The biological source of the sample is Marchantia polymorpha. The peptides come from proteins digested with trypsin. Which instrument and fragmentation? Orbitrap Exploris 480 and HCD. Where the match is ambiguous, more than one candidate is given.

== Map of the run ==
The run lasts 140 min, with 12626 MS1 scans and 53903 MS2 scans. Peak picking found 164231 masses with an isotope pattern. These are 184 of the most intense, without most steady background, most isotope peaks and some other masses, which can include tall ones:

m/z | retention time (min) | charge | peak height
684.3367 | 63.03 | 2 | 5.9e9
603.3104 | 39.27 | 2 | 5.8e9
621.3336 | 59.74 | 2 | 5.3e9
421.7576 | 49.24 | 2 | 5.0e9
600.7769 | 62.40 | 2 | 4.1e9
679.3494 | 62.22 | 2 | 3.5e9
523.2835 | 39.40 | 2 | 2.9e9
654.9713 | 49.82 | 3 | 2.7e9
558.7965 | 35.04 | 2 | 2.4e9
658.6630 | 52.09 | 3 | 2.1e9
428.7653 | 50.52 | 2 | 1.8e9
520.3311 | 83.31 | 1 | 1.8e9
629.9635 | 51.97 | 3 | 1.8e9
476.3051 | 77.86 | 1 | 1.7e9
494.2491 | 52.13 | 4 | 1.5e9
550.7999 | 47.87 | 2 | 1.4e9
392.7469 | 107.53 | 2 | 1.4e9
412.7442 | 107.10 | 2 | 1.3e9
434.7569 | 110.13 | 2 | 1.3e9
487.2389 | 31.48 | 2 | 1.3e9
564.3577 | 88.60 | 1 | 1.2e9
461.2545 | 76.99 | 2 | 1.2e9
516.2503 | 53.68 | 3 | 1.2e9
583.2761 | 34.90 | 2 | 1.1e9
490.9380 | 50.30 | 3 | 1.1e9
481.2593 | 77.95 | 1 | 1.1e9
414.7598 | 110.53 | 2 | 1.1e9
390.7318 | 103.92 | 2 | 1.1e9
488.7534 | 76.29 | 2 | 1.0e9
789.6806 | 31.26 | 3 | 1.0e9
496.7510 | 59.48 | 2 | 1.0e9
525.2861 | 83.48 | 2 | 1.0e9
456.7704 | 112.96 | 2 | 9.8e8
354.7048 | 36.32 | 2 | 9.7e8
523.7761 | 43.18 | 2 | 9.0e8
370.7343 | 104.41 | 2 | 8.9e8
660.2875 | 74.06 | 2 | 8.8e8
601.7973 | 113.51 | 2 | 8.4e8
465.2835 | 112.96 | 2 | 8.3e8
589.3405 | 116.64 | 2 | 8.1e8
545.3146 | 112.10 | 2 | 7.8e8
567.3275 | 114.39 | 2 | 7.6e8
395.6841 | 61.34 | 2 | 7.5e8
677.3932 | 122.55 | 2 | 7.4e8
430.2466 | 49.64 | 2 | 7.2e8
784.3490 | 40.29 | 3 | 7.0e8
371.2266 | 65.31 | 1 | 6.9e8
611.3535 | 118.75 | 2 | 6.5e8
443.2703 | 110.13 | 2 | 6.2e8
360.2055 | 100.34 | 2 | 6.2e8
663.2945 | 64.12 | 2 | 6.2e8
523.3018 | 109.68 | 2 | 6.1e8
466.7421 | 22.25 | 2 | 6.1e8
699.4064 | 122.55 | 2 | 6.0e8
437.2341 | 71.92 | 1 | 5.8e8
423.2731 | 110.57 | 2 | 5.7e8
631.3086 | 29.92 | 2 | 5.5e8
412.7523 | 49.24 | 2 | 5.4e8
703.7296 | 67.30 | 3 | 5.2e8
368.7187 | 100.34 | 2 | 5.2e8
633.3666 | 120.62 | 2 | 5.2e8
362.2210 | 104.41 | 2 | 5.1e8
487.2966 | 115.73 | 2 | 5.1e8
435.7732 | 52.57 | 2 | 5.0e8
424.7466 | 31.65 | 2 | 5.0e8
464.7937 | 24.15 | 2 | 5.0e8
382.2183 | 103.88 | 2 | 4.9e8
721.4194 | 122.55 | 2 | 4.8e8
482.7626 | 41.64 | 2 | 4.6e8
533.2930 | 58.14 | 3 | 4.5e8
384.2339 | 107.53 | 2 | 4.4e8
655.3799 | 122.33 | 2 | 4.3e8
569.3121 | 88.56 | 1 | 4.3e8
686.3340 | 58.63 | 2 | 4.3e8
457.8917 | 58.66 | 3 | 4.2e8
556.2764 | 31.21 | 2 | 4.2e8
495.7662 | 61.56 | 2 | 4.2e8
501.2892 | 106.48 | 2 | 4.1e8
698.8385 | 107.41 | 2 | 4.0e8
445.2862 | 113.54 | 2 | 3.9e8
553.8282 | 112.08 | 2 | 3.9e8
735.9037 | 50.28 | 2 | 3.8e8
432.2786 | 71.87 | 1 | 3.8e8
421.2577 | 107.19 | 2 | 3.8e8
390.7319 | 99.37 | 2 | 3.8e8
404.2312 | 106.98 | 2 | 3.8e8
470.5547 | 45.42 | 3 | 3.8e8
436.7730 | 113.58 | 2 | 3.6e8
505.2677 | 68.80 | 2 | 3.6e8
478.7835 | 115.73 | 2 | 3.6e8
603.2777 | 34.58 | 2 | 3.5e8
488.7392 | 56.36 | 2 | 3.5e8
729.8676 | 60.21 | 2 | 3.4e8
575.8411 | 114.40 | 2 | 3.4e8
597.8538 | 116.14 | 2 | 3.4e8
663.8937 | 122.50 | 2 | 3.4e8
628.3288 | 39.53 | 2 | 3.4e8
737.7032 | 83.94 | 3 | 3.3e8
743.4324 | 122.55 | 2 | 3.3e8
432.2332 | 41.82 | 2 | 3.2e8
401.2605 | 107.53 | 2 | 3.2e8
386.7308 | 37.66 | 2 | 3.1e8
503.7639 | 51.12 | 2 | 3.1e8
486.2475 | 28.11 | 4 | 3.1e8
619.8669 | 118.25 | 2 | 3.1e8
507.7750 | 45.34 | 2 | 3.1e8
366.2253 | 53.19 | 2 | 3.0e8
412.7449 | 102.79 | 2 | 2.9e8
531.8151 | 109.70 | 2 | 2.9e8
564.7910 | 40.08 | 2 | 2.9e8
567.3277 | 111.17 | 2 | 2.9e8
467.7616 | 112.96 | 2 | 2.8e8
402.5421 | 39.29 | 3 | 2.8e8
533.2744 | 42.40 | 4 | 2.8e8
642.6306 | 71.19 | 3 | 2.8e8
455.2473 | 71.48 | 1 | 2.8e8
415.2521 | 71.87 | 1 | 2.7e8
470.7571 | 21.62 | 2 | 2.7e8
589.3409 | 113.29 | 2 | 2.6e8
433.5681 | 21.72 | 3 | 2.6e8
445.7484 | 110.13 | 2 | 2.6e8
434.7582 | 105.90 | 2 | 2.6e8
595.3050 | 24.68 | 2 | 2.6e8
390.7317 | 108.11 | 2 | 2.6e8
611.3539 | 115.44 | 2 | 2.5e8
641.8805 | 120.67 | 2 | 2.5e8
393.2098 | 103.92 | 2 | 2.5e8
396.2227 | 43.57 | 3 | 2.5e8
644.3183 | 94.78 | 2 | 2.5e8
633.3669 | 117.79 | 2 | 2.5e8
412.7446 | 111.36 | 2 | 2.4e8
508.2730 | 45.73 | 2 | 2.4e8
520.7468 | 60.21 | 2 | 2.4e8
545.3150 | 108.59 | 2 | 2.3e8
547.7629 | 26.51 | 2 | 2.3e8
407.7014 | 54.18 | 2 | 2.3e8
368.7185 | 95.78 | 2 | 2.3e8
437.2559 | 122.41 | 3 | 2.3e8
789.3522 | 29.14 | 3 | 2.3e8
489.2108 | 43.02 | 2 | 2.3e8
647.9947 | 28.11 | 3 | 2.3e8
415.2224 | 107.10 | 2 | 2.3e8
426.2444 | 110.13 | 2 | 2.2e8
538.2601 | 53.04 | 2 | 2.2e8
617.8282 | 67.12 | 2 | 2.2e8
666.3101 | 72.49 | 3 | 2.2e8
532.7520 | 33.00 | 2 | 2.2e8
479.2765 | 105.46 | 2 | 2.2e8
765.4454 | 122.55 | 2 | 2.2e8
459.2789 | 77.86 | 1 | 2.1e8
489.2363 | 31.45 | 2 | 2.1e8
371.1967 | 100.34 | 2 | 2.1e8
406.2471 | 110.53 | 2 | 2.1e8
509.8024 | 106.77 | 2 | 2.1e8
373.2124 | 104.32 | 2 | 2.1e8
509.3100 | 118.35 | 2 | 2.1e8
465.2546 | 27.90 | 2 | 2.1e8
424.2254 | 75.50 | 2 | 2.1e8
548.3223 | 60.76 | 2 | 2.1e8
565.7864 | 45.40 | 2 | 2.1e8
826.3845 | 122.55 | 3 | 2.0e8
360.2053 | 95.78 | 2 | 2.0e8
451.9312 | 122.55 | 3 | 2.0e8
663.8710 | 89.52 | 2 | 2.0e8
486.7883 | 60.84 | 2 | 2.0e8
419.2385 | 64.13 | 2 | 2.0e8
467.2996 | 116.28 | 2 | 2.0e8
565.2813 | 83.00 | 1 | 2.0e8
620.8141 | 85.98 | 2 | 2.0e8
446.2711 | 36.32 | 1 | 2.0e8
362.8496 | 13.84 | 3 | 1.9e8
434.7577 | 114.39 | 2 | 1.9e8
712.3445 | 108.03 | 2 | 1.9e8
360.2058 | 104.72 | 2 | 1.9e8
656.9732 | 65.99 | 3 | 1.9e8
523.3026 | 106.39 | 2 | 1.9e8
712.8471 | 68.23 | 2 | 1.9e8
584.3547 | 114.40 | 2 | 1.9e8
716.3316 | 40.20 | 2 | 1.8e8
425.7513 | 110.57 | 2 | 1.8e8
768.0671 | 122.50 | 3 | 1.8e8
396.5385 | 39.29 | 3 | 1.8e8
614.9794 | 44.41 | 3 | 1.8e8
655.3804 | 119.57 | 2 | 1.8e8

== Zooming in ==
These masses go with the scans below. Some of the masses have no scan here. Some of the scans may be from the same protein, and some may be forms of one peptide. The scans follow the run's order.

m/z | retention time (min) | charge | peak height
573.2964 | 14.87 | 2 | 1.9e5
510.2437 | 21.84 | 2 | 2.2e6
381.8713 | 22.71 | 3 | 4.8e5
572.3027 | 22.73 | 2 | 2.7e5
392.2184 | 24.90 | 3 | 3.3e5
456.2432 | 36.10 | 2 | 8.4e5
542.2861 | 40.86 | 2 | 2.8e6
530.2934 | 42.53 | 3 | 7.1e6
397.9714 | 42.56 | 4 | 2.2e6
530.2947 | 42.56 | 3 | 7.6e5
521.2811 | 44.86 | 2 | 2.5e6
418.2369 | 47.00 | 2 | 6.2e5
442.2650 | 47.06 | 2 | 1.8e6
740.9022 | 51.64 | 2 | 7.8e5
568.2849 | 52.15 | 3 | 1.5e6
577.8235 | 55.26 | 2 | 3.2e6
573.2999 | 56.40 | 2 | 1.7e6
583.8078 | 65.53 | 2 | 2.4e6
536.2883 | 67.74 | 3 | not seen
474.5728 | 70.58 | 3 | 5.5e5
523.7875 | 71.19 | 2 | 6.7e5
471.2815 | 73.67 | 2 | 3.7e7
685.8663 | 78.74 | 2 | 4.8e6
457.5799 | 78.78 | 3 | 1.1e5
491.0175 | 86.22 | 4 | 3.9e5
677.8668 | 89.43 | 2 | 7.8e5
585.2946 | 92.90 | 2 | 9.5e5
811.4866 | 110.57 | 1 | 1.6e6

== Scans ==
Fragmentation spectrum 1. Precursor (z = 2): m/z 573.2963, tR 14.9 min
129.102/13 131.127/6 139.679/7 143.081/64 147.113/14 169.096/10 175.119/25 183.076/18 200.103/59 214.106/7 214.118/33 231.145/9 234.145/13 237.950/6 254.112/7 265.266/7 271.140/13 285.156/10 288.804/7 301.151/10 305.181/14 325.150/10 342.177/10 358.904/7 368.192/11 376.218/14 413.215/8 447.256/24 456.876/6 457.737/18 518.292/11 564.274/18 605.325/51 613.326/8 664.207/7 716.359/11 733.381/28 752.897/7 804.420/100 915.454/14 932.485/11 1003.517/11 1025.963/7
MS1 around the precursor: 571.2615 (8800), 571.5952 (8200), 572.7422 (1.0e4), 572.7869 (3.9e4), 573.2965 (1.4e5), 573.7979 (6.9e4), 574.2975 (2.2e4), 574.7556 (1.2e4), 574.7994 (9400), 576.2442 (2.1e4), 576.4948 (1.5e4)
Shortlist:
#1 AAAQAQSAAAASK (0.99)
Identified fragments:
- y1, 147.113
- y2, 234.145
- y3, 305.181
- y4, 376.218
- y5, 447.256
- y6, 518.292
- y7, 605.325
- y8, 733.381
- y9, 804.420
- y10, 932.485
- y11, 1003.517
- b2, 143.081
- b3, 214.118
- b4, 342.177
- b5, 413.215
- y1-H2O, 129.102
- y8-NH3, 716.359
- y10-NH3, 915.454
- y10-H2O^2, 457.737
- b4-NH3, 325.150
- internal AQ, 200.103
- internal AAQ, 271.140
- internal AAAA, 285.156
- internal SAAA, 301.151

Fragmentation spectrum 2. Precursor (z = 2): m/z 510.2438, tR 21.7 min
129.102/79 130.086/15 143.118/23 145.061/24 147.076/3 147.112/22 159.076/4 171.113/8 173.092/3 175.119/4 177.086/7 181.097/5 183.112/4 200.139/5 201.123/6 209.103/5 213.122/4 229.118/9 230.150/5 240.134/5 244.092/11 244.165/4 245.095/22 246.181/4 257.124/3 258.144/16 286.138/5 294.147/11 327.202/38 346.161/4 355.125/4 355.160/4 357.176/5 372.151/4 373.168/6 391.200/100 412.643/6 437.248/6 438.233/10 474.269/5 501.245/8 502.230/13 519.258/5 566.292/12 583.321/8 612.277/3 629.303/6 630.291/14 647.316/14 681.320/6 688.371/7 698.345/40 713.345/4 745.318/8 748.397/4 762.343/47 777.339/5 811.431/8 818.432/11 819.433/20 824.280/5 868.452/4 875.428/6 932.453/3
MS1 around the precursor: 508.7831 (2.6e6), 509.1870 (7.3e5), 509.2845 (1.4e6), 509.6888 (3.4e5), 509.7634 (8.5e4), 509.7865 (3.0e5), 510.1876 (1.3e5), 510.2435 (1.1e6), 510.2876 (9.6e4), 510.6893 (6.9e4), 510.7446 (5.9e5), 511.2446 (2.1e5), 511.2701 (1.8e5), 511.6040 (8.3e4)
Shortlist:
#1 SGLDQQPM(+15.99)K (0.99)
Identified fragments:
- y1, 147.112
- y2, 294.147
- y3, 391.200
- y4, 519.258
- y5, 647.316
- y6, 762.343
- y7, 875.428
- y8, 932.453
- b2, 145.061
- b3, 258.144
- b4, 373.168
- y1-H2O, 129.102
- y1-NH3, 130.086
- y3-CH4SO, 327.202
- y4-H2O, 501.245
- y4-NH3, 502.230
- y5-CH4SO, 583.321
- y5-NH3, 630.291
- y6-CH4SO, 698.345
- y6-NH3, 745.318
- y7-CH4SO, 811.431
- y8-CH4SO, 868.452
- b3-H2O, 240.134
- b4-H2O, 355.160
- a3, 230.150
- internal GL-CO, 143.118
- internal GL, 171.113
- internal LD-CO, 201.123
- internal LD, 229.118
- internal DQ, 244.092
- internal PM(+15.99), 245.095
- internal QQ, 257.124
- internal GLD, 286.138
- internal LDQ, 357.176
- internal DQQ, 372.151

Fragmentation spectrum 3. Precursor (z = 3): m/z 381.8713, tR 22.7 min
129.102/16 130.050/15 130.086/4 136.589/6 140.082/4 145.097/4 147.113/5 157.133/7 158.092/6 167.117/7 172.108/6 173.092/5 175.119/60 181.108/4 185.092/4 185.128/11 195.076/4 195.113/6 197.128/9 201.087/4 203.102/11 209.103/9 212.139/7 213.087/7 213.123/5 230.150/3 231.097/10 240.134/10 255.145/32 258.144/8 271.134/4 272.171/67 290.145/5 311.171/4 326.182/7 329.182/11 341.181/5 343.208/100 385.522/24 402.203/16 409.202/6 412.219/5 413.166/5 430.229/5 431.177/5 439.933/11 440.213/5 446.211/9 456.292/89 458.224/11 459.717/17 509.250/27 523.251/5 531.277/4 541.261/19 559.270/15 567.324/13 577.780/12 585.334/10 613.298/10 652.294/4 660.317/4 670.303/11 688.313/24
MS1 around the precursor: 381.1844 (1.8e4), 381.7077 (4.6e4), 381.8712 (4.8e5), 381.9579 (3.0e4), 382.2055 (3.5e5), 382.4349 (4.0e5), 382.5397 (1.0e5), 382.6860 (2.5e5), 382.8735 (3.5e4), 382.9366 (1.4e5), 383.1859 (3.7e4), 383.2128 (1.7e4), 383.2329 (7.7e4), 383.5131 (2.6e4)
Shortlist:
#1 KEAETEIAPR (0.99)
Identified fragments:
- y1, 175.119
- y2, 272.171
- y2^2, 136.589
- y3, 343.208
- y3^2, 172.108
- y4, 456.292
- y5, 585.334
- b2, 258.144
- b3, 329.182
- b4, 458.224
- b5, 559.270
- b6, 688.313
- y1-NH3, 158.092
- y2-NH3, 255.145
- y3-NH3, 326.182
- y5-H2O, 567.324
- b2-H2O, 240.134
- b3-H2O, 311.171
- b4-H2O, 440.213
- b5-H2O, 541.261
- b5-H2O^2, 271.134
- b6-H2O, 670.303
- a2, 230.150
- a4, 430.229
- a5, 531.277
- a6, 660.317
- internal IA-CO, 157.133
- internal EA-CO, 173.092
- internal IA, 185.128
- internal EA, 201.087
- internal ET-CO, 203.102
- internal ET-H2O, 213.087
- internal ET, 231.097
- internal EAET, 431.177

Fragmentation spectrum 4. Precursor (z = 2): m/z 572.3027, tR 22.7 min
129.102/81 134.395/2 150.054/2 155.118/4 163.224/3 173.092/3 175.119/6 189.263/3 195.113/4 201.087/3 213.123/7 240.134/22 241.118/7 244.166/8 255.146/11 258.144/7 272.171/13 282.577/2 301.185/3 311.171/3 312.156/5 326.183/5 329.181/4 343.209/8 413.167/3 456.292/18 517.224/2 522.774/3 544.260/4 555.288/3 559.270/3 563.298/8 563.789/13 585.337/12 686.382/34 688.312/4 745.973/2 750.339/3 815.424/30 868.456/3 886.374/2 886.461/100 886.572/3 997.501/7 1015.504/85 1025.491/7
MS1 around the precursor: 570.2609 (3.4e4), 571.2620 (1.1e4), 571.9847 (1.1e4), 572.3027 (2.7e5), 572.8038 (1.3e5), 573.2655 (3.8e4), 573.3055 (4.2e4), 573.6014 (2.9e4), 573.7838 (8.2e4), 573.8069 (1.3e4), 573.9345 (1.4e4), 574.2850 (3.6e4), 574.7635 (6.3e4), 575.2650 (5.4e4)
Same neutral mass as scan 3, at another charge and at about the same time. Recurring here: scan 3's b3, b5, b6, y1, y2, y3, y4 and y5.
Shortlist:
#1 KEAETEIAPR (0.99)
Identified fragments:
- y1, 175.119
- y2, 272.171
- y3, 343.209
- y4, 456.292
- y5, 585.337
- y6, 686.382
- y7, 815.424
- y8, 886.461
- y9, 1015.504
- b2, 258.144
- b3, 329.181
- b5, 559.270
- b6, 688.312
- y2-NH3, 255.146
- y3-NH3, 326.183
- y8-H2O, 868.456
- y9-H2O, 997.501
- b2-H2O, 240.134
- b2-NH3, 241.118
- b3-H2O, 311.171
- b3-NH3, 312.156
- a3, 301.185
- p-H2O^2, 563.298
- p-NH3^2, 563.789
- internal EA-CO, 173.092
- internal EA, 201.087

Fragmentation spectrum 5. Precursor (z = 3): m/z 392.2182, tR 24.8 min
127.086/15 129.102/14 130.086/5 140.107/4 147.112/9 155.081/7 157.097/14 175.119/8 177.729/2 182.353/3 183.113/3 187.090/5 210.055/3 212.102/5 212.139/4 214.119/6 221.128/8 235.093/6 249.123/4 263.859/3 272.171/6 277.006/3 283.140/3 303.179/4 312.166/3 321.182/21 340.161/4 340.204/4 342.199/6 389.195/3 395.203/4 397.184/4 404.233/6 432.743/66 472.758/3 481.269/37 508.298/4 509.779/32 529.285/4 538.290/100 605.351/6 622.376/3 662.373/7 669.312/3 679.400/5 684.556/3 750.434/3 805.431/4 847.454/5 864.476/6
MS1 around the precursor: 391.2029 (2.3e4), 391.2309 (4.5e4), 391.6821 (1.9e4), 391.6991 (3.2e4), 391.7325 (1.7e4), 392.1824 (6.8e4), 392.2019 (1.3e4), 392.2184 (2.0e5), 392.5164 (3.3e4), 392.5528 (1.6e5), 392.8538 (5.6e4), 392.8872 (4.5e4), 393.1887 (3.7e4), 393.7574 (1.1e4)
Shortlist:
#1 VGGPGGAGPPRPR (0.99)
Identified fragments:
- y1, 175.119
- y2, 272.171
- y5, 622.376
- y6, 679.400
- y6^2, 340.204
- y7, 750.434
- y8^2, 404.233
- y9, 864.476
- y9^2, 432.743
- y10^2, 481.269
- y10^3, 321.182
- y11^2, 509.779
- y12^2, 538.290
- b2, 157.097
- b3, 214.119
- y4-NH3, 508.298
- y5-NH3, 605.351
- y5-NH3^2, 303.179
- y6-NH3, 662.373
- y9-NH3, 847.454
- y10-NH3^2, 472.758
- a2, 129.102
- internal GP-CO, 127.086
- internal GP, 155.081
- internal GGP, 212.102
- internal PGGA, 283.140
- internal PGGAG, 340.161

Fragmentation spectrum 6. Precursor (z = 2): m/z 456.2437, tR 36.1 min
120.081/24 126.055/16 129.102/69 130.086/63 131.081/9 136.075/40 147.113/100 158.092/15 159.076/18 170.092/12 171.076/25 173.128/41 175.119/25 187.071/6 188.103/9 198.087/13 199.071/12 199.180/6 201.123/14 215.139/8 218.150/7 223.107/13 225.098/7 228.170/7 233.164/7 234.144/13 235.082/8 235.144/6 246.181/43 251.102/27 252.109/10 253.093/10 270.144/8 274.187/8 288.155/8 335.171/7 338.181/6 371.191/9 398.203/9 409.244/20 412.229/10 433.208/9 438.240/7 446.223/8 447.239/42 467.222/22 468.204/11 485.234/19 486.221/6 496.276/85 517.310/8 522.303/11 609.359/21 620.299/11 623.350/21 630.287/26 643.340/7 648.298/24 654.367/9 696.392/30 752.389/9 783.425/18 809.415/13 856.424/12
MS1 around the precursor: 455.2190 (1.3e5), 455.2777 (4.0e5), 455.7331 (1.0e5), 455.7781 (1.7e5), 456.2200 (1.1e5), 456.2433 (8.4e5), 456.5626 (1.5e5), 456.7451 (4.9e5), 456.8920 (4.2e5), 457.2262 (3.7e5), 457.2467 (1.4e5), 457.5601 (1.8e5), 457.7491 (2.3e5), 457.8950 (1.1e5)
Shortlist:
#1 QSSLSYVK (0.99)
Identified fragments:
- y1, 147.113
- y2, 246.181
- y3, 409.244
- y4, 496.276
- y5, 609.359
- y6, 696.392
- y7, 783.425
- y1-H2O, 129.102
- y1-NH3, 130.086
- y2-H2O, 228.170
- b2-H2O, 198.087
- b2-NH3, 199.071
- b4-H2O, 398.203
- b5-H2O, 485.234
- b5-NH3, 486.221
- b6-H2O, 648.298
- a2, 188.103
- p-H2O^2, 447.239
- internal SL-CO, 173.128
- internal SL, 201.123
- internal SY-CO, 223.107
- internal SY, 251.102
- internal SSL-H2O, 270.144
- internal SSL, 288.155
- Y immonium, 136.075

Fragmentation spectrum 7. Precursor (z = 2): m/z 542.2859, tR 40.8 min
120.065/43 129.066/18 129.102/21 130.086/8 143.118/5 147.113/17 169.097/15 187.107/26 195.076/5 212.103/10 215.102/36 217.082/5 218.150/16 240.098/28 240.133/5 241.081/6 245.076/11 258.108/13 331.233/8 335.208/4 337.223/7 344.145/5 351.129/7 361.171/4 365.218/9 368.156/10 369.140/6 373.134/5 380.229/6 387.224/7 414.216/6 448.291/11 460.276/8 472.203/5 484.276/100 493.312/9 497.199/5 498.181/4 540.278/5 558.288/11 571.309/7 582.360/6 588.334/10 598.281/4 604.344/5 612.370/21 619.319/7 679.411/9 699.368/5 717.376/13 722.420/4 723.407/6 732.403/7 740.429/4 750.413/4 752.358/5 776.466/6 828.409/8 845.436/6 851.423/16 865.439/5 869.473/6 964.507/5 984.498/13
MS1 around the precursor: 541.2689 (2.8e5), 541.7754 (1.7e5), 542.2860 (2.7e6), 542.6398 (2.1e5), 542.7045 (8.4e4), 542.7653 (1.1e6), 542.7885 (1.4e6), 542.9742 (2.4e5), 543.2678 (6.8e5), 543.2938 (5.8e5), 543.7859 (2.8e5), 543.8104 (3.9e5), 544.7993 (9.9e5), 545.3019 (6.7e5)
Shortlist:
#1 VDEQKPPGIT (0.99)
Identified fragments:
- y1, 120.065
- y4, 387.224
- y5, 484.276
- y6, 612.370
- y7, 740.429
- y8, 869.473
- y9, 984.498
- b2, 215.102
- b3, 344.145
- b4, 472.203
- b8, 851.423
- b9, 964.507
- y7-H2O, 722.420
- y7-NH3, 723.407
- a2, 187.107
- internal DE-CO, 217.082
- internal EQ-H2O, 240.098
- internal DE, 245.076
- internal EQ, 258.108
- internal PPGI, 365.218
- internal DEQ, 373.134
- internal KPPG, 380.229

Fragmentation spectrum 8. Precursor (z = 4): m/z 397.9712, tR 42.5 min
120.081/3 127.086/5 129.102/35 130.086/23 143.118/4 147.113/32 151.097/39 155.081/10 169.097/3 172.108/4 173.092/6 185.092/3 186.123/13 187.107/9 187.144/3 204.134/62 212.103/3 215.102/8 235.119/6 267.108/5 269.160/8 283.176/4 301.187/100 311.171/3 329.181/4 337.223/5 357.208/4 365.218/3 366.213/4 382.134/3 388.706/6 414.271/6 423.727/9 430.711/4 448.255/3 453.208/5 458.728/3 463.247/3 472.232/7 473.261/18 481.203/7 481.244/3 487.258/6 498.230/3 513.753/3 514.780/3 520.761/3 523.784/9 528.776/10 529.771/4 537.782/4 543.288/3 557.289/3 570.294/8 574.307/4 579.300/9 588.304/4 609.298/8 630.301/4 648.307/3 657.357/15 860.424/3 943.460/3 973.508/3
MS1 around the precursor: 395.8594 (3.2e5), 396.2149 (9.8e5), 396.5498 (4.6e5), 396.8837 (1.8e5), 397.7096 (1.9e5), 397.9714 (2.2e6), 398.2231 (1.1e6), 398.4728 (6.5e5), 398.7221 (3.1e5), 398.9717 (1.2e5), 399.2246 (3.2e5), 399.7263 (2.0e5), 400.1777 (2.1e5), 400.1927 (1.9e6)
Shortlist:
#1 VDEHKPPGITTLPGK (0.99)
Identified fragments:
- y1, 147.113
- y2, 204.134
- y3, 301.187
- y3^2, 151.097
- y4, 414.271
- b2, 215.102
- b4, 481.203
- b5, 609.298
- b8, 860.424
- b8^2, 430.711
- b9, 973.508
- b9^2, 487.258
- b10^2, 537.782
- b11^2, 588.304
- y1-H2O, 129.102
- y1-NH3, 130.086
- y2-H2O, 186.123
- y3-H2O, 283.176
- b10-H2O^2, 528.776
- b11-H2O^2, 579.300
- a2, 187.107
- a4, 453.208
- internal PG-CO, 127.086
- internal PG, 155.081
- internal EH, 267.108
- internal PPGI, 365.218
- internal DEH, 382.134

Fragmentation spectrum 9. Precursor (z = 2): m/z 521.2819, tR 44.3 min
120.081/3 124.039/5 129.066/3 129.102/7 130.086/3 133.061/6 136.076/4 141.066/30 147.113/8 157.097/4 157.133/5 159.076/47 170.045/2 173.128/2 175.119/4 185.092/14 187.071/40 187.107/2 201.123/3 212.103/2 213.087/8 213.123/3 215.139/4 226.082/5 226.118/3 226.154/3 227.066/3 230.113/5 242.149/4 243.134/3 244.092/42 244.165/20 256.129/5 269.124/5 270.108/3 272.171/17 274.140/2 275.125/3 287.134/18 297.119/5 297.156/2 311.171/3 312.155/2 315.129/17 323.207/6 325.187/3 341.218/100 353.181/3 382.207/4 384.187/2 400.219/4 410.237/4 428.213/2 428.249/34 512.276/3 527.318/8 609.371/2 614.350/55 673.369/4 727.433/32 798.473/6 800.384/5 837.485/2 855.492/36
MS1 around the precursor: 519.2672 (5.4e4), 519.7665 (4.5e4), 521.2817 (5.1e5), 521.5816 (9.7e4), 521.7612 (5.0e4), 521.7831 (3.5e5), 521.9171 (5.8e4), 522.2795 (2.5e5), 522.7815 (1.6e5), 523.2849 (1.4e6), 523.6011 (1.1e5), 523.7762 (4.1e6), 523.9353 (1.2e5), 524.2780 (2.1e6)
Shortlist:
#1 GEGAISVSPPK (0.99)
Identified fragments:
- y1, 147.113
- y2, 244.165
- y3, 341.218
- y4, 428.249
- y5, 527.318
- y6, 614.350
- y7, 727.433
- y8, 798.473
- y9, 855.492
- b2, 187.071
- b3, 244.092
- b4, 315.129
- b5, 428.213
- y1-H2O, 129.102
- y1-NH3, 130.086
- y2-H2O, 226.154
- y3-H2O, 323.207
- y4-H2O, 410.237
- y9-H2O, 837.485
- b3-H2O, 226.082
- b4-H2O, 297.119
- a2, 159.076
- a4, 287.134
- a5, 400.219
- p-H2O^2, 512.276
- internal GA, 129.066
- internal SP-CO, 157.097
- internal IS-CO, 173.128
- internal SP, 185.092
- internal SV, 187.107
- internal IS, 201.123
- internal GAI, 242.149
- internal SVS-H2O, 256.129
- internal SVS, 274.140

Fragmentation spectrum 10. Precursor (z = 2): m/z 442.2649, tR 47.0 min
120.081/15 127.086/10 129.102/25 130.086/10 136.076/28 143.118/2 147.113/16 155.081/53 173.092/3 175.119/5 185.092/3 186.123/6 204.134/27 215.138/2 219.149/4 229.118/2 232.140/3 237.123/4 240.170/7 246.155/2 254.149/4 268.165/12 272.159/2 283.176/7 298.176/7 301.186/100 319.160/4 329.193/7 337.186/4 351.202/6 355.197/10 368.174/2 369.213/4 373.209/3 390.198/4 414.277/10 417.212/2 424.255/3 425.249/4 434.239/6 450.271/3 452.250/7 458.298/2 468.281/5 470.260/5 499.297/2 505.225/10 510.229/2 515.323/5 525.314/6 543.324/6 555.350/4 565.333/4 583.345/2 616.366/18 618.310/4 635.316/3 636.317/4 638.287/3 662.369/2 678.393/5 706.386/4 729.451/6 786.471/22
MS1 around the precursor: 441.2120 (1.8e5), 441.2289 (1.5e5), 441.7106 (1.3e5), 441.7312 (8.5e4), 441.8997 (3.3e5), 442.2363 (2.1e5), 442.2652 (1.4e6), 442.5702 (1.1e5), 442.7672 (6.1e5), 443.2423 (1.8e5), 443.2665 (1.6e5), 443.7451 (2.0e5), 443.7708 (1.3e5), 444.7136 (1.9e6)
Relative to scan 8, the neutral mass is about 705.34 Da lighter. Shared peaks include that scan's y1, y2 and y3. Shifted by that mass: that scan's b8 to 155.081 (b2 here), b9 to 268.165 (b3 here).
Shortlist:
#1 PGITTLPGK (0.99)
Identified fragments:
- y1, 147.113
- y2, 204.134
- y3, 301.186
- y5, 515.323
- y6, 616.366
- y7, 729.451
- y8, 786.471
- b2, 155.081
- b3, 268.165
- b4, 369.213
- b5, 470.260
- b6, 583.345
- y1-H2O, 129.102
- y1-NH3, 130.086
- y2-H2O, 186.123
- y3-H2O, 283.176
- b4-H2O, 351.202
- b5-H2O, 452.250
- b6-H2O, 565.333
- a2, 127.086
- a3, 240.170
- a6, 555.350
- internal IT, 215.138
- internal GIT-H2O, 254.149
- internal GIT, 272.159
- internal GITT, 373.209

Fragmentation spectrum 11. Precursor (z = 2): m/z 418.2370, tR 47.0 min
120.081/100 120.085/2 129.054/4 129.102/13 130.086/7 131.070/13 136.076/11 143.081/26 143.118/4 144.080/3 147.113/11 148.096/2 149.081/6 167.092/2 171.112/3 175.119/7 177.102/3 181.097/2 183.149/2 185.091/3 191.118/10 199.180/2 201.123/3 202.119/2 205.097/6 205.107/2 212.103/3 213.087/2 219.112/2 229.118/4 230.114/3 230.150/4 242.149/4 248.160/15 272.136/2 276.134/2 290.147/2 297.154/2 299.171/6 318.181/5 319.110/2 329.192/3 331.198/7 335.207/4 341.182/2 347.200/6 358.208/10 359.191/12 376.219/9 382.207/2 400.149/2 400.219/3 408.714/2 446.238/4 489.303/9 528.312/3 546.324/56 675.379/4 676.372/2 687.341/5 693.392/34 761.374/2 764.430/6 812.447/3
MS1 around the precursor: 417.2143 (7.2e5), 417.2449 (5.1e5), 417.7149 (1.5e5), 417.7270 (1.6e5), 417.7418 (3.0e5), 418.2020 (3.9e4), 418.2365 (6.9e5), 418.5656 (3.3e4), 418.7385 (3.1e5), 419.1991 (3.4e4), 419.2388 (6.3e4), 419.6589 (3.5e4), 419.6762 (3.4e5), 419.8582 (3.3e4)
Shortlist:
#1 AAFGLQTK (0.99)
Identified fragments:
- y1, 147.113
- y2, 248.160
- y3, 376.219
- y4, 489.303
- y5, 546.324
- y6, 693.392
- y6^2, 347.200
- y7, 764.430
- b2, 143.081
- b3, 290.147
- y1-H2O, 129.102
- y1-NH3, 130.086
- y2-H2O, 230.150
- y3-H2O, 358.208
- y3-NH3, 359.191
- y5-H2O, 528.312
- y6-H2O, 675.379
- y6-NH3, 676.372
- b3-H2O, 272.136
- internal GL-CO, 143.118
- internal GL, 171.112
- internal FG-CO, 177.102
- internal AF-CO, 191.118
- internal QT-CO, 202.119
- internal FG, 205.097
- internal QT-H2O, 212.103
- internal AF, 219.112
- internal QT, 230.114
- internal LQ, 242.149
- internal AFG, 276.134
- internal GLQ, 299.171
- internal FGL, 318.181
- internal GLQT, 400.219
- internal FGLQ, 446.238
- F immonium, 120.081

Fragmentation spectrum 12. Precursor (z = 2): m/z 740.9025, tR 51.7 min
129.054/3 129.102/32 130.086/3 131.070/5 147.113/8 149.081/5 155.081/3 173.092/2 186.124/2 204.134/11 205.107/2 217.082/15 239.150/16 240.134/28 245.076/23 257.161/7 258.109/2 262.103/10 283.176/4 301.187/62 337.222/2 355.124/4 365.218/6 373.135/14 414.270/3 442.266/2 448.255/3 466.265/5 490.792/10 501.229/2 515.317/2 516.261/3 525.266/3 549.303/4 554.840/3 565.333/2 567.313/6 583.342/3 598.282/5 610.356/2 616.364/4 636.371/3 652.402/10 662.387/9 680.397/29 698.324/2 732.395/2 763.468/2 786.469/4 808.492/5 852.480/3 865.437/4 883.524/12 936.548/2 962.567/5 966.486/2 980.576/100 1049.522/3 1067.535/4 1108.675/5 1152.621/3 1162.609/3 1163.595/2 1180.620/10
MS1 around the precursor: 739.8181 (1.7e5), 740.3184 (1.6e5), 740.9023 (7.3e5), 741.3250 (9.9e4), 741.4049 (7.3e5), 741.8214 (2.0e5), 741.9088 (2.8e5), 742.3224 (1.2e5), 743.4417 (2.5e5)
Against scan 10, this peptide measures about 597.28 Da heavier. The peaks in common include scan 10's y1, y2, y3, y5, y6 and y8. Moved by the same mass: that scan's b3 to 865.437 (b8 here), b4 to 966.486 (b9 here), b5 to 1067.535 (b10 here), b6 to 1180.620 (b11 here).
Shortlist:
#1 DEQKPPGITTLPGK (0.99)
Identified fragments:
- y1, 147.113
- y2, 204.134
- y3, 301.187
- y4, 414.270
- y5, 515.317
- y6, 616.364
- y8, 786.469
- y9, 883.524
- y9^2, 442.266
- y10, 980.576
- y10^2, 490.792
- y11, 1108.675
- y11^2, 554.840
- b2, 245.076
- b3, 373.135
- b4, 501.229
- b5, 598.282
- b8, 865.437
- b9, 966.486
- b10, 1067.535
- b11, 1180.620
- y1-H2O, 129.102
- y1-NH3, 130.086
- y2-H2O, 186.124
- y3-H2O, 283.176
- y10-H2O, 962.567
- y12-NH3^2, 610.356
- b3-H2O, 355.124
- b10-H2O, 1049.522
- b10-H2O^2, 525.266
- b11-H2O, 1162.609
- b11-NH3, 1163.595
- a2, 217.082
- a11, 1152.621
- p-NH3^2, 732.395
- internal PG, 155.081
- internal QK, 257.161
- internal EQ, 258.109
- internal PPGI, 365.218
- internal PPGIT, 466.265
- internal PPGITT, 567.313
- internal PGITTL, 583.342

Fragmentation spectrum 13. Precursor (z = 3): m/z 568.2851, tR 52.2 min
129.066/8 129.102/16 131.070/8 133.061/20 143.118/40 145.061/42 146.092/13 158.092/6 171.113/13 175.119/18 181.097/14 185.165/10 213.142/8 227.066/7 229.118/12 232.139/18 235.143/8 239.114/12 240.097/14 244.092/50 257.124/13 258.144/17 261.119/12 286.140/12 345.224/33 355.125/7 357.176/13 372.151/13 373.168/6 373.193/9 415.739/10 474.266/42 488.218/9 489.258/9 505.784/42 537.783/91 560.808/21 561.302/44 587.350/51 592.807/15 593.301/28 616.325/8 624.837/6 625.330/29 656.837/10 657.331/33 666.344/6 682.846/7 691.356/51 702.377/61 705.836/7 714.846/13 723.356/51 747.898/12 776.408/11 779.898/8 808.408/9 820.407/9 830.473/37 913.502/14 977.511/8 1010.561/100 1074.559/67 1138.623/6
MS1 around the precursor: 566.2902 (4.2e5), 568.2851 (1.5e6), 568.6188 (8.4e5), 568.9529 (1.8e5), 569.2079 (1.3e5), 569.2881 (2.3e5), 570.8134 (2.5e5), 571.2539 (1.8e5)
Compared with scan 2, this peptide measures about 683.36 Da heavier. Shared peaks include that scan's b2, b3 and b4. Moved by the same mass: scan 2's y1 to 830.473 (y7 here), y2 to 977.511 (y8 here), y3 to 1074.559 (y9 here).
Shortlist:
#1 SGLDQQPM(+15.99)KDIELGR (0.99)
Identified fragments:
- y1, 175.119
- y2, 232.139
- y3, 345.224
- y4, 474.266
- y5, 587.350
- y6, 702.377
- y7, 830.473
- y7^2, 415.739
- y8, 977.511
- y8^2, 489.258
- y9, 1074.559
- y9^2, 537.783
- y12^2, 723.356
- y13^2, 779.898
- y14^2, 808.408
- b2, 145.061
- b3, 258.144
- b4, 373.168
- y1-NH3, 158.092
- y9-CH4SO, 1010.561
- y9-CH4SO^2, 505.784
- y10-CH4SO, 1138.623
- y10-H2O^2, 592.807
- y10-NH3^2, 593.301
- y11-H2O^2, 656.837
- y11-NH3^2, 657.331
- y12-CH4SO^2, 691.356
- y12-NH3^2, 714.846
- y13-CH4SO^2, 747.898
- y14-CH4SO^2, 776.408
- internal GL-CO, 143.118
- internal GL, 171.113
- internal LD, 229.118
- internal DQ, 244.092
- internal QQ, 257.124
- internal GLD, 286.140
- internal LDQ, 357.176
- internal DQQ, 372.151
- internal PM(+15.99)KD, 488.218

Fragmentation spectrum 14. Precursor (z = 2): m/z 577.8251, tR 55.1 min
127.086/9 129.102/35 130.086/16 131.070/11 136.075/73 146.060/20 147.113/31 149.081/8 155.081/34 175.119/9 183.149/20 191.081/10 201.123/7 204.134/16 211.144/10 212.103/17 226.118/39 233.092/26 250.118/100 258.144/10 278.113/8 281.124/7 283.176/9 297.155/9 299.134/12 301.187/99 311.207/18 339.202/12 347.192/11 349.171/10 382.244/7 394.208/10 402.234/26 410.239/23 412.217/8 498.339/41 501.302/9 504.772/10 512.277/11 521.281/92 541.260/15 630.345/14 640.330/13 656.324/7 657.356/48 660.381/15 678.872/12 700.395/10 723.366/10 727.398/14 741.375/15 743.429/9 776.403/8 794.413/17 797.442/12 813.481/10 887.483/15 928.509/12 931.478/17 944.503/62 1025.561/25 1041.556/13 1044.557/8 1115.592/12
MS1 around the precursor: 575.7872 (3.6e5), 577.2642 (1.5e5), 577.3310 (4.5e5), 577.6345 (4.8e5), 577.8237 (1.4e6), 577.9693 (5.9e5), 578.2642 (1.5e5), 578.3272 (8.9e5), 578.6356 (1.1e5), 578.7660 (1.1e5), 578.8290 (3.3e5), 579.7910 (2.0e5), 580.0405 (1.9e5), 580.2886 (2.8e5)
Shortlist:
#1 LPGGSIEVTPGK (0.99)
Identified fragments:
- y1, 147.113
- y2, 204.134
- y3, 301.187
- y4, 402.234
- y5, 501.302
- y6, 630.345
- y7, 743.429
- y9, 887.483
- y10, 944.503
- y11, 1041.556
- y11^2, 521.281
- b2, 211.144
- b5, 412.217
- y1-H2O, 129.102
- y1-NH3, 130.086
- y3-H2O, 283.176
- y11-H2O^2, 512.277
- b5-H2O, 394.208
- a2, 183.149
- internal PGG, 212.103
- internal GSI, 258.144
- internal PGGS, 299.134
- internal PGGSIE, 541.260

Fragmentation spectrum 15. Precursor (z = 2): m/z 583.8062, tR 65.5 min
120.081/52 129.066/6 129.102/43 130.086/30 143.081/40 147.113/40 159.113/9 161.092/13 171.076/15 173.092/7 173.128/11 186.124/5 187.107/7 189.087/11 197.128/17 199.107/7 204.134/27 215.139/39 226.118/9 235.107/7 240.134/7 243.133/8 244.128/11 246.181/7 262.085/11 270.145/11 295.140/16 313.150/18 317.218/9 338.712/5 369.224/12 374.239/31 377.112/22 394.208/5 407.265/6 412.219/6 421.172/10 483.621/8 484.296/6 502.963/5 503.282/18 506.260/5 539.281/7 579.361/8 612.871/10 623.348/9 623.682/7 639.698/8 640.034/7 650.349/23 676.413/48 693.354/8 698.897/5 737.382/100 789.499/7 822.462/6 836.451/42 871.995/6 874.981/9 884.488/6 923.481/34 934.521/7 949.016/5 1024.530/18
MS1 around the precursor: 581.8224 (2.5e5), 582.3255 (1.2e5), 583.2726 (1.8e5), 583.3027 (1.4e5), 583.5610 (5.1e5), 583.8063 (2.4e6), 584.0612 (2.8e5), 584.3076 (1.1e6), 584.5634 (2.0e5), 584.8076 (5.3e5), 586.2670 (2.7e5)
Shortlist:
#1 AATSVSFEGLGK (0.99)
Identified fragments:
- y1, 147.113
- y2, 204.134
- y3, 317.218
- y4, 374.239
- y5, 503.282
- y6, 650.349
- y7, 737.382
- y8, 836.451
- y9, 923.481
- y10, 1024.530
- b2, 143.081
- b3, 244.128
- y1-H2O, 129.102
- y1-NH3, 130.086
- y2-H2O, 186.124
- y2-NH3, 187.107
- y11-H2O^2, 539.281
- b3-H2O, 226.118
- b4-H2O, 313.150
- b5-H2O, 412.219
- internal TS-CO, 161.092
- internal TS-H2O, 171.076
- internal AT, 173.092
- internal TS, 189.087
- internal SF, 235.107
- internal SFEG, 421.172
- F immonium, 120.081

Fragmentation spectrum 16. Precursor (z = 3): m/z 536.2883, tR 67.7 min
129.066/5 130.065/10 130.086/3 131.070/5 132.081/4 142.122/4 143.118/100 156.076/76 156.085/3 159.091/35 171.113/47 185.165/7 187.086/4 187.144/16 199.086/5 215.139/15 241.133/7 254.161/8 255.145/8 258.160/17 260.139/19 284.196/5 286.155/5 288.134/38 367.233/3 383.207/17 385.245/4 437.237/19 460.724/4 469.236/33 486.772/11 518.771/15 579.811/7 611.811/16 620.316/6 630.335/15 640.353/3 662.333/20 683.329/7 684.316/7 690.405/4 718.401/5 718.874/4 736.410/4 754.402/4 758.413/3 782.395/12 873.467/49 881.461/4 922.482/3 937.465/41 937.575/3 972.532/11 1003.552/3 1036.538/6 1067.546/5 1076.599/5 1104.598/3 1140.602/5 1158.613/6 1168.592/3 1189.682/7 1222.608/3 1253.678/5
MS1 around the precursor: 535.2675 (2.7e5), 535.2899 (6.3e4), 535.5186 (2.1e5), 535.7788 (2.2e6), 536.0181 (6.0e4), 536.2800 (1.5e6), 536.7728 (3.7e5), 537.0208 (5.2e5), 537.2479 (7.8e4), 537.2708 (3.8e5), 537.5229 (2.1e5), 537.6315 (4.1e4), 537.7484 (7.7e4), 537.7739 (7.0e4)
Shortlist:
#1 AVITWVPRPGQM(+15.99)VH (0.75)
#2 AVITWVPRP(+15.99)GQMVH (0.25)
These differ only in where the modification sits.
Identified fragments for the first candidate:
- y1, 156.076
- y2, 255.145
- y6, 684.316
- y8, 937.465
- y8^2, 469.236
- y9, 1036.538
- y9^2, 518.771
- y10, 1222.608
- y10^2, 611.811
- y11^2, 662.333
- y12^2, 718.874
- b2, 171.113
- b3, 284.196
- b4, 385.245
- y6-CH4SO, 620.316
- y8-CH4SO, 873.467
- y8-CH4SO^2, 437.237
- y8-NH3^2, 460.724
- y9-CH4SO, 972.532
- y9-CH4SO^2, 486.772
- y10-CH4SO, 1158.613
- y10-CH4SO^2, 579.811
- y11-CH4SO^2, 630.335
- b4-H2O, 367.233
- a2, 143.118
- internal IT-CO, 187.144
- internal IT, 215.139
- internal PR, 254.161
- internal WV-CO, 258.160
- internal TW-CO, 260.139
- internal WV, 286.155
- internal TW, 288.134
- internal WVP, 383.207
- internal PRPGQM(+15.99), 683.329
- W immonium, 159.091

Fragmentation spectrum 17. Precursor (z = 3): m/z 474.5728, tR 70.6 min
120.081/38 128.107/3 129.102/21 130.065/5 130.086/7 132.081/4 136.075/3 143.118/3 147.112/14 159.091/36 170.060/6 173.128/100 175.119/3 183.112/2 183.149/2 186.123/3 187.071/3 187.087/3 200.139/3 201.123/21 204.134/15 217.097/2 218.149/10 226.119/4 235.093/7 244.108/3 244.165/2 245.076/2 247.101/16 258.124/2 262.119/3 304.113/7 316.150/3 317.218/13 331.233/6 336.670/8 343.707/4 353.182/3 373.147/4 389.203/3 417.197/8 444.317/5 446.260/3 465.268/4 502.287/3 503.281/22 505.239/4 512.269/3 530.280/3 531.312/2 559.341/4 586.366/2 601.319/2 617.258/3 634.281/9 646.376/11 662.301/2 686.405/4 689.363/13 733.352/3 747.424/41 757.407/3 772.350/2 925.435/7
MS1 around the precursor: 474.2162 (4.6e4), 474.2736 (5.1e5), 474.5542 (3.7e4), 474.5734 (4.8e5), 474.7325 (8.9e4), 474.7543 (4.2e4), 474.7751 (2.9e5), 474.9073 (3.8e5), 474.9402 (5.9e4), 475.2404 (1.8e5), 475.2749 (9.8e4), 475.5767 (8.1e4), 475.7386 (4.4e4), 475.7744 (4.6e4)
Shortlist:
#1 FNKDEVWGELGK (0.99)
Identified fragments:
- y1, 147.112
- y2, 204.134
- y3, 317.218
- y4, 446.260
- y5, 503.281
- y6, 689.363
- b2, 262.119
- b4, 505.239
- b5, 634.281
- b6, 733.352
- y1-H2O, 129.102
- y1-NH3, 130.086
- y2-H2O, 186.123
- y6-NH3^2, 336.670
- b2-H2O, 244.108
- b5-NH3, 617.258
- internal WGE, 373.147
- F immonium, 120.081
- W immonium, 159.091

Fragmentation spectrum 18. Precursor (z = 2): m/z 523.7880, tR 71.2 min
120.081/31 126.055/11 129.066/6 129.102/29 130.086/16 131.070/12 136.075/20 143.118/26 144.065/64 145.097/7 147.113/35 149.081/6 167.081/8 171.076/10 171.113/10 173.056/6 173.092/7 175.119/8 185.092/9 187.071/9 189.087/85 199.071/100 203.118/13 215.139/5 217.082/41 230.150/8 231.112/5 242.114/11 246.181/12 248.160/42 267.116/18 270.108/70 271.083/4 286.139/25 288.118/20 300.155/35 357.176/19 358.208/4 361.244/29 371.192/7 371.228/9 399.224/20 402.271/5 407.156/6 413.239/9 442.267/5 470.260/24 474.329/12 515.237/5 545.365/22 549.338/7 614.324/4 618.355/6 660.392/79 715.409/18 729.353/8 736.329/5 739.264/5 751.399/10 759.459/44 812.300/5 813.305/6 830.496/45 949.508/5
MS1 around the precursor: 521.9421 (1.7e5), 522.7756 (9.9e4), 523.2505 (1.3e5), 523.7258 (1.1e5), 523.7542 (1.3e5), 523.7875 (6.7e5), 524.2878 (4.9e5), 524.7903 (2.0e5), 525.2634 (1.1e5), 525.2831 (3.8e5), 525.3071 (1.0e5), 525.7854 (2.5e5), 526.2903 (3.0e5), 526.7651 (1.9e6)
Shortlist:
#1 DTAVDALITK (0.99)
Identified fragments:
- y1, 147.113
- y2, 248.160
- y3, 361.244
- y4, 474.329
- y5, 545.365
- y6, 660.392
- y7, 759.459
- y8, 830.496
- b2, 217.082
- b3, 288.118
- y1-H2O, 129.102
- y1-NH3, 130.086
- y2-H2O, 230.150
- y7-H2O^2, 371.228
- b2-H2O, 199.071
- b3-H2O, 270.108
- a2, 189.087
- internal AV-CO, 143.118
- internal TA-CO, 145.097
- internal AV, 171.113
- internal TA, 173.092
- internal DA, 187.071
- internal IT, 215.139
- internal AVD, 286.139
- internal DAL, 300.155
- internal AVDA, 357.176
- internal VDAL, 399.224
- internal DALI, 413.239

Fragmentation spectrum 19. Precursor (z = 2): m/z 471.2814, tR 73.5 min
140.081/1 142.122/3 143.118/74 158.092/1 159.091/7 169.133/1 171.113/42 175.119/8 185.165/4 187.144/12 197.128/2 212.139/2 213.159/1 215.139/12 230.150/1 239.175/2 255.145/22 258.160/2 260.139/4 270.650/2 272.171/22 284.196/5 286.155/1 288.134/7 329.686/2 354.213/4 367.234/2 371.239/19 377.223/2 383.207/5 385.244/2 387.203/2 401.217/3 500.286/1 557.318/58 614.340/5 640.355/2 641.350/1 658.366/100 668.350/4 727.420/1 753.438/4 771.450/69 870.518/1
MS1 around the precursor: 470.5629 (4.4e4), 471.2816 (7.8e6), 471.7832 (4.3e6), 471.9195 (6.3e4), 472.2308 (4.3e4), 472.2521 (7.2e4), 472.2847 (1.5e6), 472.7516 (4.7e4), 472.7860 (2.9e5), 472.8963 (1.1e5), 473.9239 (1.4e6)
Shortlist:
#1 AVITWVPR (0.99)
Identified fragments:
- y1, 175.119
- y2, 272.171
- y3, 371.239
- y4, 557.318
- y5, 658.366
- y5^2, 329.686
- y6, 771.450
- y7, 870.518
- b2, 171.113
- b3, 284.196
- b4, 385.244
- y1-NH3, 158.092
- y2-NH3, 255.145
- y3-NH3, 354.213
- y4-NH3^2, 270.650
- y5-H2O, 640.355
- y6-H2O, 753.438
- y6-H2O^2, 377.223
- b4-H2O, 367.234
- a2, 143.118
- internal VP-CO, 169.133
- internal VI-CO, 185.165
- internal IT-CO, 187.144
- internal VP, 197.128
- internal VI, 213.159
- internal IT, 215.139
- internal WV-CO, 258.160
- internal TW-CO, 260.139
- internal WV, 286.155
- internal TW, 288.134
- internal WVP, 383.207
- internal TWV, 387.203
- internal ITW, 401.217
- internal VITW, 500.286
- W immonium, 159.091

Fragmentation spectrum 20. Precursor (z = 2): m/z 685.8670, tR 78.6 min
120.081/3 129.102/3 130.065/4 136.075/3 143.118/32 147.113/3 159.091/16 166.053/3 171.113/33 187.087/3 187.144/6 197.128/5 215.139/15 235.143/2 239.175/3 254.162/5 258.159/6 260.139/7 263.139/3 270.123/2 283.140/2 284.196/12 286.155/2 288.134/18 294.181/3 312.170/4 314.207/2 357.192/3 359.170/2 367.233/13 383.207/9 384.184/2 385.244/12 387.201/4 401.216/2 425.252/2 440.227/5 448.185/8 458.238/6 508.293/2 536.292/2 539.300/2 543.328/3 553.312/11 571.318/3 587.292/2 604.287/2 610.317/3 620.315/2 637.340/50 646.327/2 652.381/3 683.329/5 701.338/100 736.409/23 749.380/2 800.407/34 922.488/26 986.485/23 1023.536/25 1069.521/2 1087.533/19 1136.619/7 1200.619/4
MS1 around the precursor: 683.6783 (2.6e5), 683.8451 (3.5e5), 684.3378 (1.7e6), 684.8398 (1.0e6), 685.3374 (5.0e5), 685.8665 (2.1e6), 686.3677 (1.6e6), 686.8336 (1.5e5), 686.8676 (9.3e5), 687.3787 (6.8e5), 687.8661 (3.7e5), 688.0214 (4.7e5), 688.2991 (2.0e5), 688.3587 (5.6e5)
Compared with scan 19, the neutral mass is about 429.17 Da heavier. Shared peaks include that scan's b2, b3 and b4. Shifted by that mass: scan 19's y1 to 604.287 (y5 here), y2 to 701.338 (y6 here), y3 to 800.407 (y7 here), y4 to 986.485 (y8 here), y5 to 1087.533 (y9 here).
Shortlist:
#1 AVITWVPRPGQM(+15.99) (0.90)
#2 AVITWVPRP(+15.99)GQM (0.10)
These differ only in where the modification sits.
Identified fragments for the first candidate:
- y1, 166.053
- y4, 448.185
- y5, 604.287
- y6, 701.338
- y7, 800.407
- y8, 986.485
- y9, 1087.533
- y10, 1200.619
- b2, 171.113
- b3, 284.196
- b4, 385.244
- b5, 571.318
- y4-CH4SO, 384.184
- y6-CH4SO, 637.340
- y7-CH4SO, 736.409
- y8-CH4SO, 922.488
- y9-CH4SO, 1023.536
- y9-H2O, 1069.521
- y10-CH4SO, 1136.619
- b4-H2O, 367.233
- b5-H2O, 553.312
- b6-H2O, 652.381
- a2, 143.118
- a5, 543.328
- internal IT-CO, 187.144
- internal VP, 197.128
- internal IT, 215.139
- internal PR, 254.162
- internal WV-CO, 258.159
- internal TW-CO, 260.139
- internal TW-H2O, 270.123
- internal PGQ, 283.140
- internal WV, 286.155
- internal TW, 288.134
- internal VIT, 314.207
- internal WVP, 383.207
- internal TWV, 387.201
- internal ITW, 401.216
- internal PRPGQ, 536.292
- W immonium, 159.091

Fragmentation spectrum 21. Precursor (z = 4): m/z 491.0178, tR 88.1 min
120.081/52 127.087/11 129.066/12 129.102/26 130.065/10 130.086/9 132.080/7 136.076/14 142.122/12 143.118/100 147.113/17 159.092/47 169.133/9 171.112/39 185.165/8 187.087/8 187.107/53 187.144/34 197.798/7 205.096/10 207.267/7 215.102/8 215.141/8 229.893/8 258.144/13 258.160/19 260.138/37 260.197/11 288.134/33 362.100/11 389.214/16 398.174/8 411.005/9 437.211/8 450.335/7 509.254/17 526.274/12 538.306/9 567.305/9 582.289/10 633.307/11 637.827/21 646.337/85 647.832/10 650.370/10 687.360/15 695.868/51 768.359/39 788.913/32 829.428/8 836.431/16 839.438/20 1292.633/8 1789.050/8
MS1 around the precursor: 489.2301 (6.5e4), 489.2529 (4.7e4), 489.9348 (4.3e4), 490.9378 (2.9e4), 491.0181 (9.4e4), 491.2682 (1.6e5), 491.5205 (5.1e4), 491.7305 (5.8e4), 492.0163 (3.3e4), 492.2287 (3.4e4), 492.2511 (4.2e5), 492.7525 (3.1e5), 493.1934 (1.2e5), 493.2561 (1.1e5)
Shortlist:
#1 AVITWVPRPGQMVHNQK (0.99)
Identified fragments:
- y1, 147.113
- y3, 389.214
- y4, 526.274
- y11^2, 646.337
- y12^2, 695.868
- y13^2, 788.913
- y14^2, 839.438
- b2, 171.112
- y1-H2O, 129.102
- y1-NH3, 130.086
- y2-NH3, 258.144
- y11-NH3^2, 637.827
- y12-NH3^2, 687.360
- a2, 143.118
- internal IT-CO, 187.144
- internal IT, 215.141
- internal TW-CO, 260.138
- internal TW, 288.134
- W immonium, 159.092

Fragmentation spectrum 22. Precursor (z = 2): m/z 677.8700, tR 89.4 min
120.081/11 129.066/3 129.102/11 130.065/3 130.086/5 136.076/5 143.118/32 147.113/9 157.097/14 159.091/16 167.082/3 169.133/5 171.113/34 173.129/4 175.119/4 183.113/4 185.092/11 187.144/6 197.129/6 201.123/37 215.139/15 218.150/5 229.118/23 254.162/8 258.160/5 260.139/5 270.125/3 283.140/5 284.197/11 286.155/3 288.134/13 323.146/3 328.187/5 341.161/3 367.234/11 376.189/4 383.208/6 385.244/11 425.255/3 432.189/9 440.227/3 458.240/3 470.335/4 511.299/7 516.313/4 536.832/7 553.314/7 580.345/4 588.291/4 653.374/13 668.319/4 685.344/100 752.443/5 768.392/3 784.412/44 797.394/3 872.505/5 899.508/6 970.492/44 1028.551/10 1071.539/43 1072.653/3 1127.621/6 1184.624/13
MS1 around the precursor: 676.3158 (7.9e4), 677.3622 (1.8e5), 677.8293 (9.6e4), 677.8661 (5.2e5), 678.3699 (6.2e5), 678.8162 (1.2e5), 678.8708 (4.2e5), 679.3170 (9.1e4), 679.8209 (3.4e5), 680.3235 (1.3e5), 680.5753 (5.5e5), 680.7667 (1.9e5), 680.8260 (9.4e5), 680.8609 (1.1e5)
Against scan 20, this peptide measures about 15.99 Da lighter. The peaks in common include scan 20's b2, b3 and b4. Shifted by that mass: scan 20's y4 to 432.189, y5 to 588.291, y6 to 685.344, y7 to 784.412, y8 to 970.492.
Shortlist:
#1 AVITWVPRPGQM (0.99)
Identified fragments:
- y4, 432.189
- y5, 588.291
- y6, 685.344
- y7, 784.412
- y8, 970.492
- y9, 1071.539
- y10, 1184.624
- b2, 171.113
- b3, 284.197
- b4, 385.244
- y6-NH3, 668.319
- b4-H2O, 367.234
- b5-H2O, 553.314
- a2, 143.118
- internal VP-CO, 169.133
- internal IT-CO, 187.144
- internal VP, 197.129
- internal IT, 215.139
- internal PR, 254.162
- internal WV-CO, 258.160
- internal TW-CO, 260.139
- internal TW-H2O, 270.125
- internal PGQ, 283.140
- internal WV, 286.155
- internal TW, 288.134
- internal WVP, 383.208
- W immonium, 159.091

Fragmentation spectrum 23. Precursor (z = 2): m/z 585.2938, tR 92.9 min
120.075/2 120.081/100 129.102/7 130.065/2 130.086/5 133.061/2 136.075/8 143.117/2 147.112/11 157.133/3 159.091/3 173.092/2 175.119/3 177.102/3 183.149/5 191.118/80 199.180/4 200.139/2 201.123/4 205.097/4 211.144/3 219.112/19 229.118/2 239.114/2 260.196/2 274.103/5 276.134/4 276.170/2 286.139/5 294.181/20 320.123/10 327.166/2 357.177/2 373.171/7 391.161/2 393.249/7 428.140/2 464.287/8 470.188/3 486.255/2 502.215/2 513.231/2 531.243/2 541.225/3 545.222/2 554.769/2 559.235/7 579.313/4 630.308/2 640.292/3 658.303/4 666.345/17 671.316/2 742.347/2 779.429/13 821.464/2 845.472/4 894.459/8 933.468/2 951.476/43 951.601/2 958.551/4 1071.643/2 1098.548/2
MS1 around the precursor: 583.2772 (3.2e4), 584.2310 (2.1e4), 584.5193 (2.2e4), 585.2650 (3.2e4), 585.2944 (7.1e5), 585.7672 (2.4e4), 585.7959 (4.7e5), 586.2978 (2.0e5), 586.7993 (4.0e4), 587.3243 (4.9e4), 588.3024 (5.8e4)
Shortlist:
#1 AFGDLSDAVFK (0.99)
Identified fragments:
- y1, 147.112
- y2, 294.181
- y3, 393.249
- y4, 464.287
- y5, 579.313
- y6, 666.345
- y7, 779.429
- y8, 894.459
- y9, 951.476
- y10, 1098.548
- b2, 219.112
- b3, 276.134
- b4, 391.161
- y1-H2O, 129.102
- y1-NH3, 130.086
- y2-H2O, 276.170
- y9-H2O, 933.468
- a2, 191.118
- internal FG-CO, 177.102
- internal LS, 201.123
- internal FG, 205.097
- internal DL, 229.118
- internal SDA, 274.103
- internal GDL, 286.139
- internal FGD, 320.123
- internal GDLS, 373.171
- F immonium, 120.081

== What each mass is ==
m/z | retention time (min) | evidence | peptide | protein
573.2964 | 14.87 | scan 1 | AAAQAQSAAAASK | Translation initiation factor IF-3 (A0A176W3B0)
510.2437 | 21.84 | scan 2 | SGLDQQPM(+15.99)K | Sugar phosphate transporter domain-containing protein (A0A176WDI1)
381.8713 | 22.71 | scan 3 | KEAETEIAPR | Uncharacterized protein (A0A176WFA4)
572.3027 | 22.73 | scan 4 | KEAETEIAPR | Uncharacterized protein (A0A176WFA4)
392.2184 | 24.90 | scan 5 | VGGPGGAGPPRPR | Translation initiation factor IF-3 (A0A176W3B0)
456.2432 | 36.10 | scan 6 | QSSLSYVK | Sugar phosphate transporter domain-containing protein (A0A176WDI1)
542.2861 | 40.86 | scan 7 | VDEQKPPGIT | Uncharacterized protein (A0AAF6B2I9)
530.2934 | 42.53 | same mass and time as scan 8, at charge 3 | VDEHKPPGITTLPGK | Uncharacterized protein (A0AAF6B2I9)
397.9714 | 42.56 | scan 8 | VDEHKPPGITTLPGK | Uncharacterized protein (A0AAF6B2I9)
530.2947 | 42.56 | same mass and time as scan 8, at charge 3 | VDEHKPPGITTLPGK | Uncharacterized protein (A0AAF6B2I9)
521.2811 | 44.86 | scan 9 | GEGAISVSPPK | Uncharacterized protein (A0AAF6B2I9)
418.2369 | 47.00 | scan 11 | AAFGLQTK | Uncharacterized protein (A0AAF6B2I9)
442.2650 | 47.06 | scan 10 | PGITTLPGK | Uncharacterized protein (A0AAF6B2I9)
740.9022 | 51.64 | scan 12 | DEQKPPGITTLPGK | Uncharacterized protein (A0AAF6B2I9)
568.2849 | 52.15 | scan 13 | SGLDQQPM(+15.99)KDIELGR | Sugar phosphate transporter domain-containing protein (A0A176WDI1)
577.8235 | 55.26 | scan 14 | LPGGSIEVTPGK | Uncharacterized protein (A0AAF6B2I9)
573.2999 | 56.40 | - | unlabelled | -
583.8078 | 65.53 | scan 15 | AATSVSFEGLGK | Uncharacterized protein (A0AAF6B2I9)
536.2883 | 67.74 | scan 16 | AVITWVPRPGQM(+15.99)VH (site uncertain) | Uncharacterized protein (A0AAF6B2I9)
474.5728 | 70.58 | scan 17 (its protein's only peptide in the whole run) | FNKDEVWGELGK | DFDF domain-containing protein (A0AAF6BV87) (rests on one peptide)
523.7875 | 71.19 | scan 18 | DTAVDALITK | Uncharacterized protein (A0AAF6B2I9)
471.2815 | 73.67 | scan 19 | AVITWVPR | Uncharacterized protein (A0AAF6B2I9)
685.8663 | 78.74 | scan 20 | AVITWVPRPGQM(+15.99) (site uncertain) | Uncharacterized protein (A0AAF6B2I9)
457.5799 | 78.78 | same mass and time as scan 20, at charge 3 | AVITWVPRPGQM(+15.99) (site uncertain) | Uncharacterized protein (A0AAF6B2I9)
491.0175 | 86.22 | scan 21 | AVITWVPRPGQMVHNQK | Uncharacterized protein (A0AAF6B2I9)
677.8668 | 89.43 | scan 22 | AVITWVPRPGQM | Uncharacterized protein (A0AAF6B2I9)
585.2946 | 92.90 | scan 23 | AFGDLSDAVFK | Uncharacterized protein (A0AAF6B2I9)
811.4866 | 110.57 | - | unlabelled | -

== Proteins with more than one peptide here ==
- Scans 1 and 5: 2 peptides of Translation initiation factor IF-3 (AXG93_3857s1270, A0A176W3B0). These scans cover residues 78-90 and 285-297 of its 318 residues.
- Scans 2, 6 and 13: 3 peptides of Sugar phosphate transporter domain-containing protein (AXG93_1962s1070, A0A176WDI1). These scans cover residues 587-594 and 608-622 of its 625 residues.
- Scans 7, 8, 9, 10, 11, 12, 14, 15, 16, 18, 19, 20, 21, 22 and 23: 14 peptides of Uncharacterized protein (Mp_3g19350, A0AAF6B2I9). These scans cover residues 1130-1144, 1190-1204, 1997-2019, 2617-2639, 2851-2860, 3091-3098 and 3102-3118 of its 3118 residues.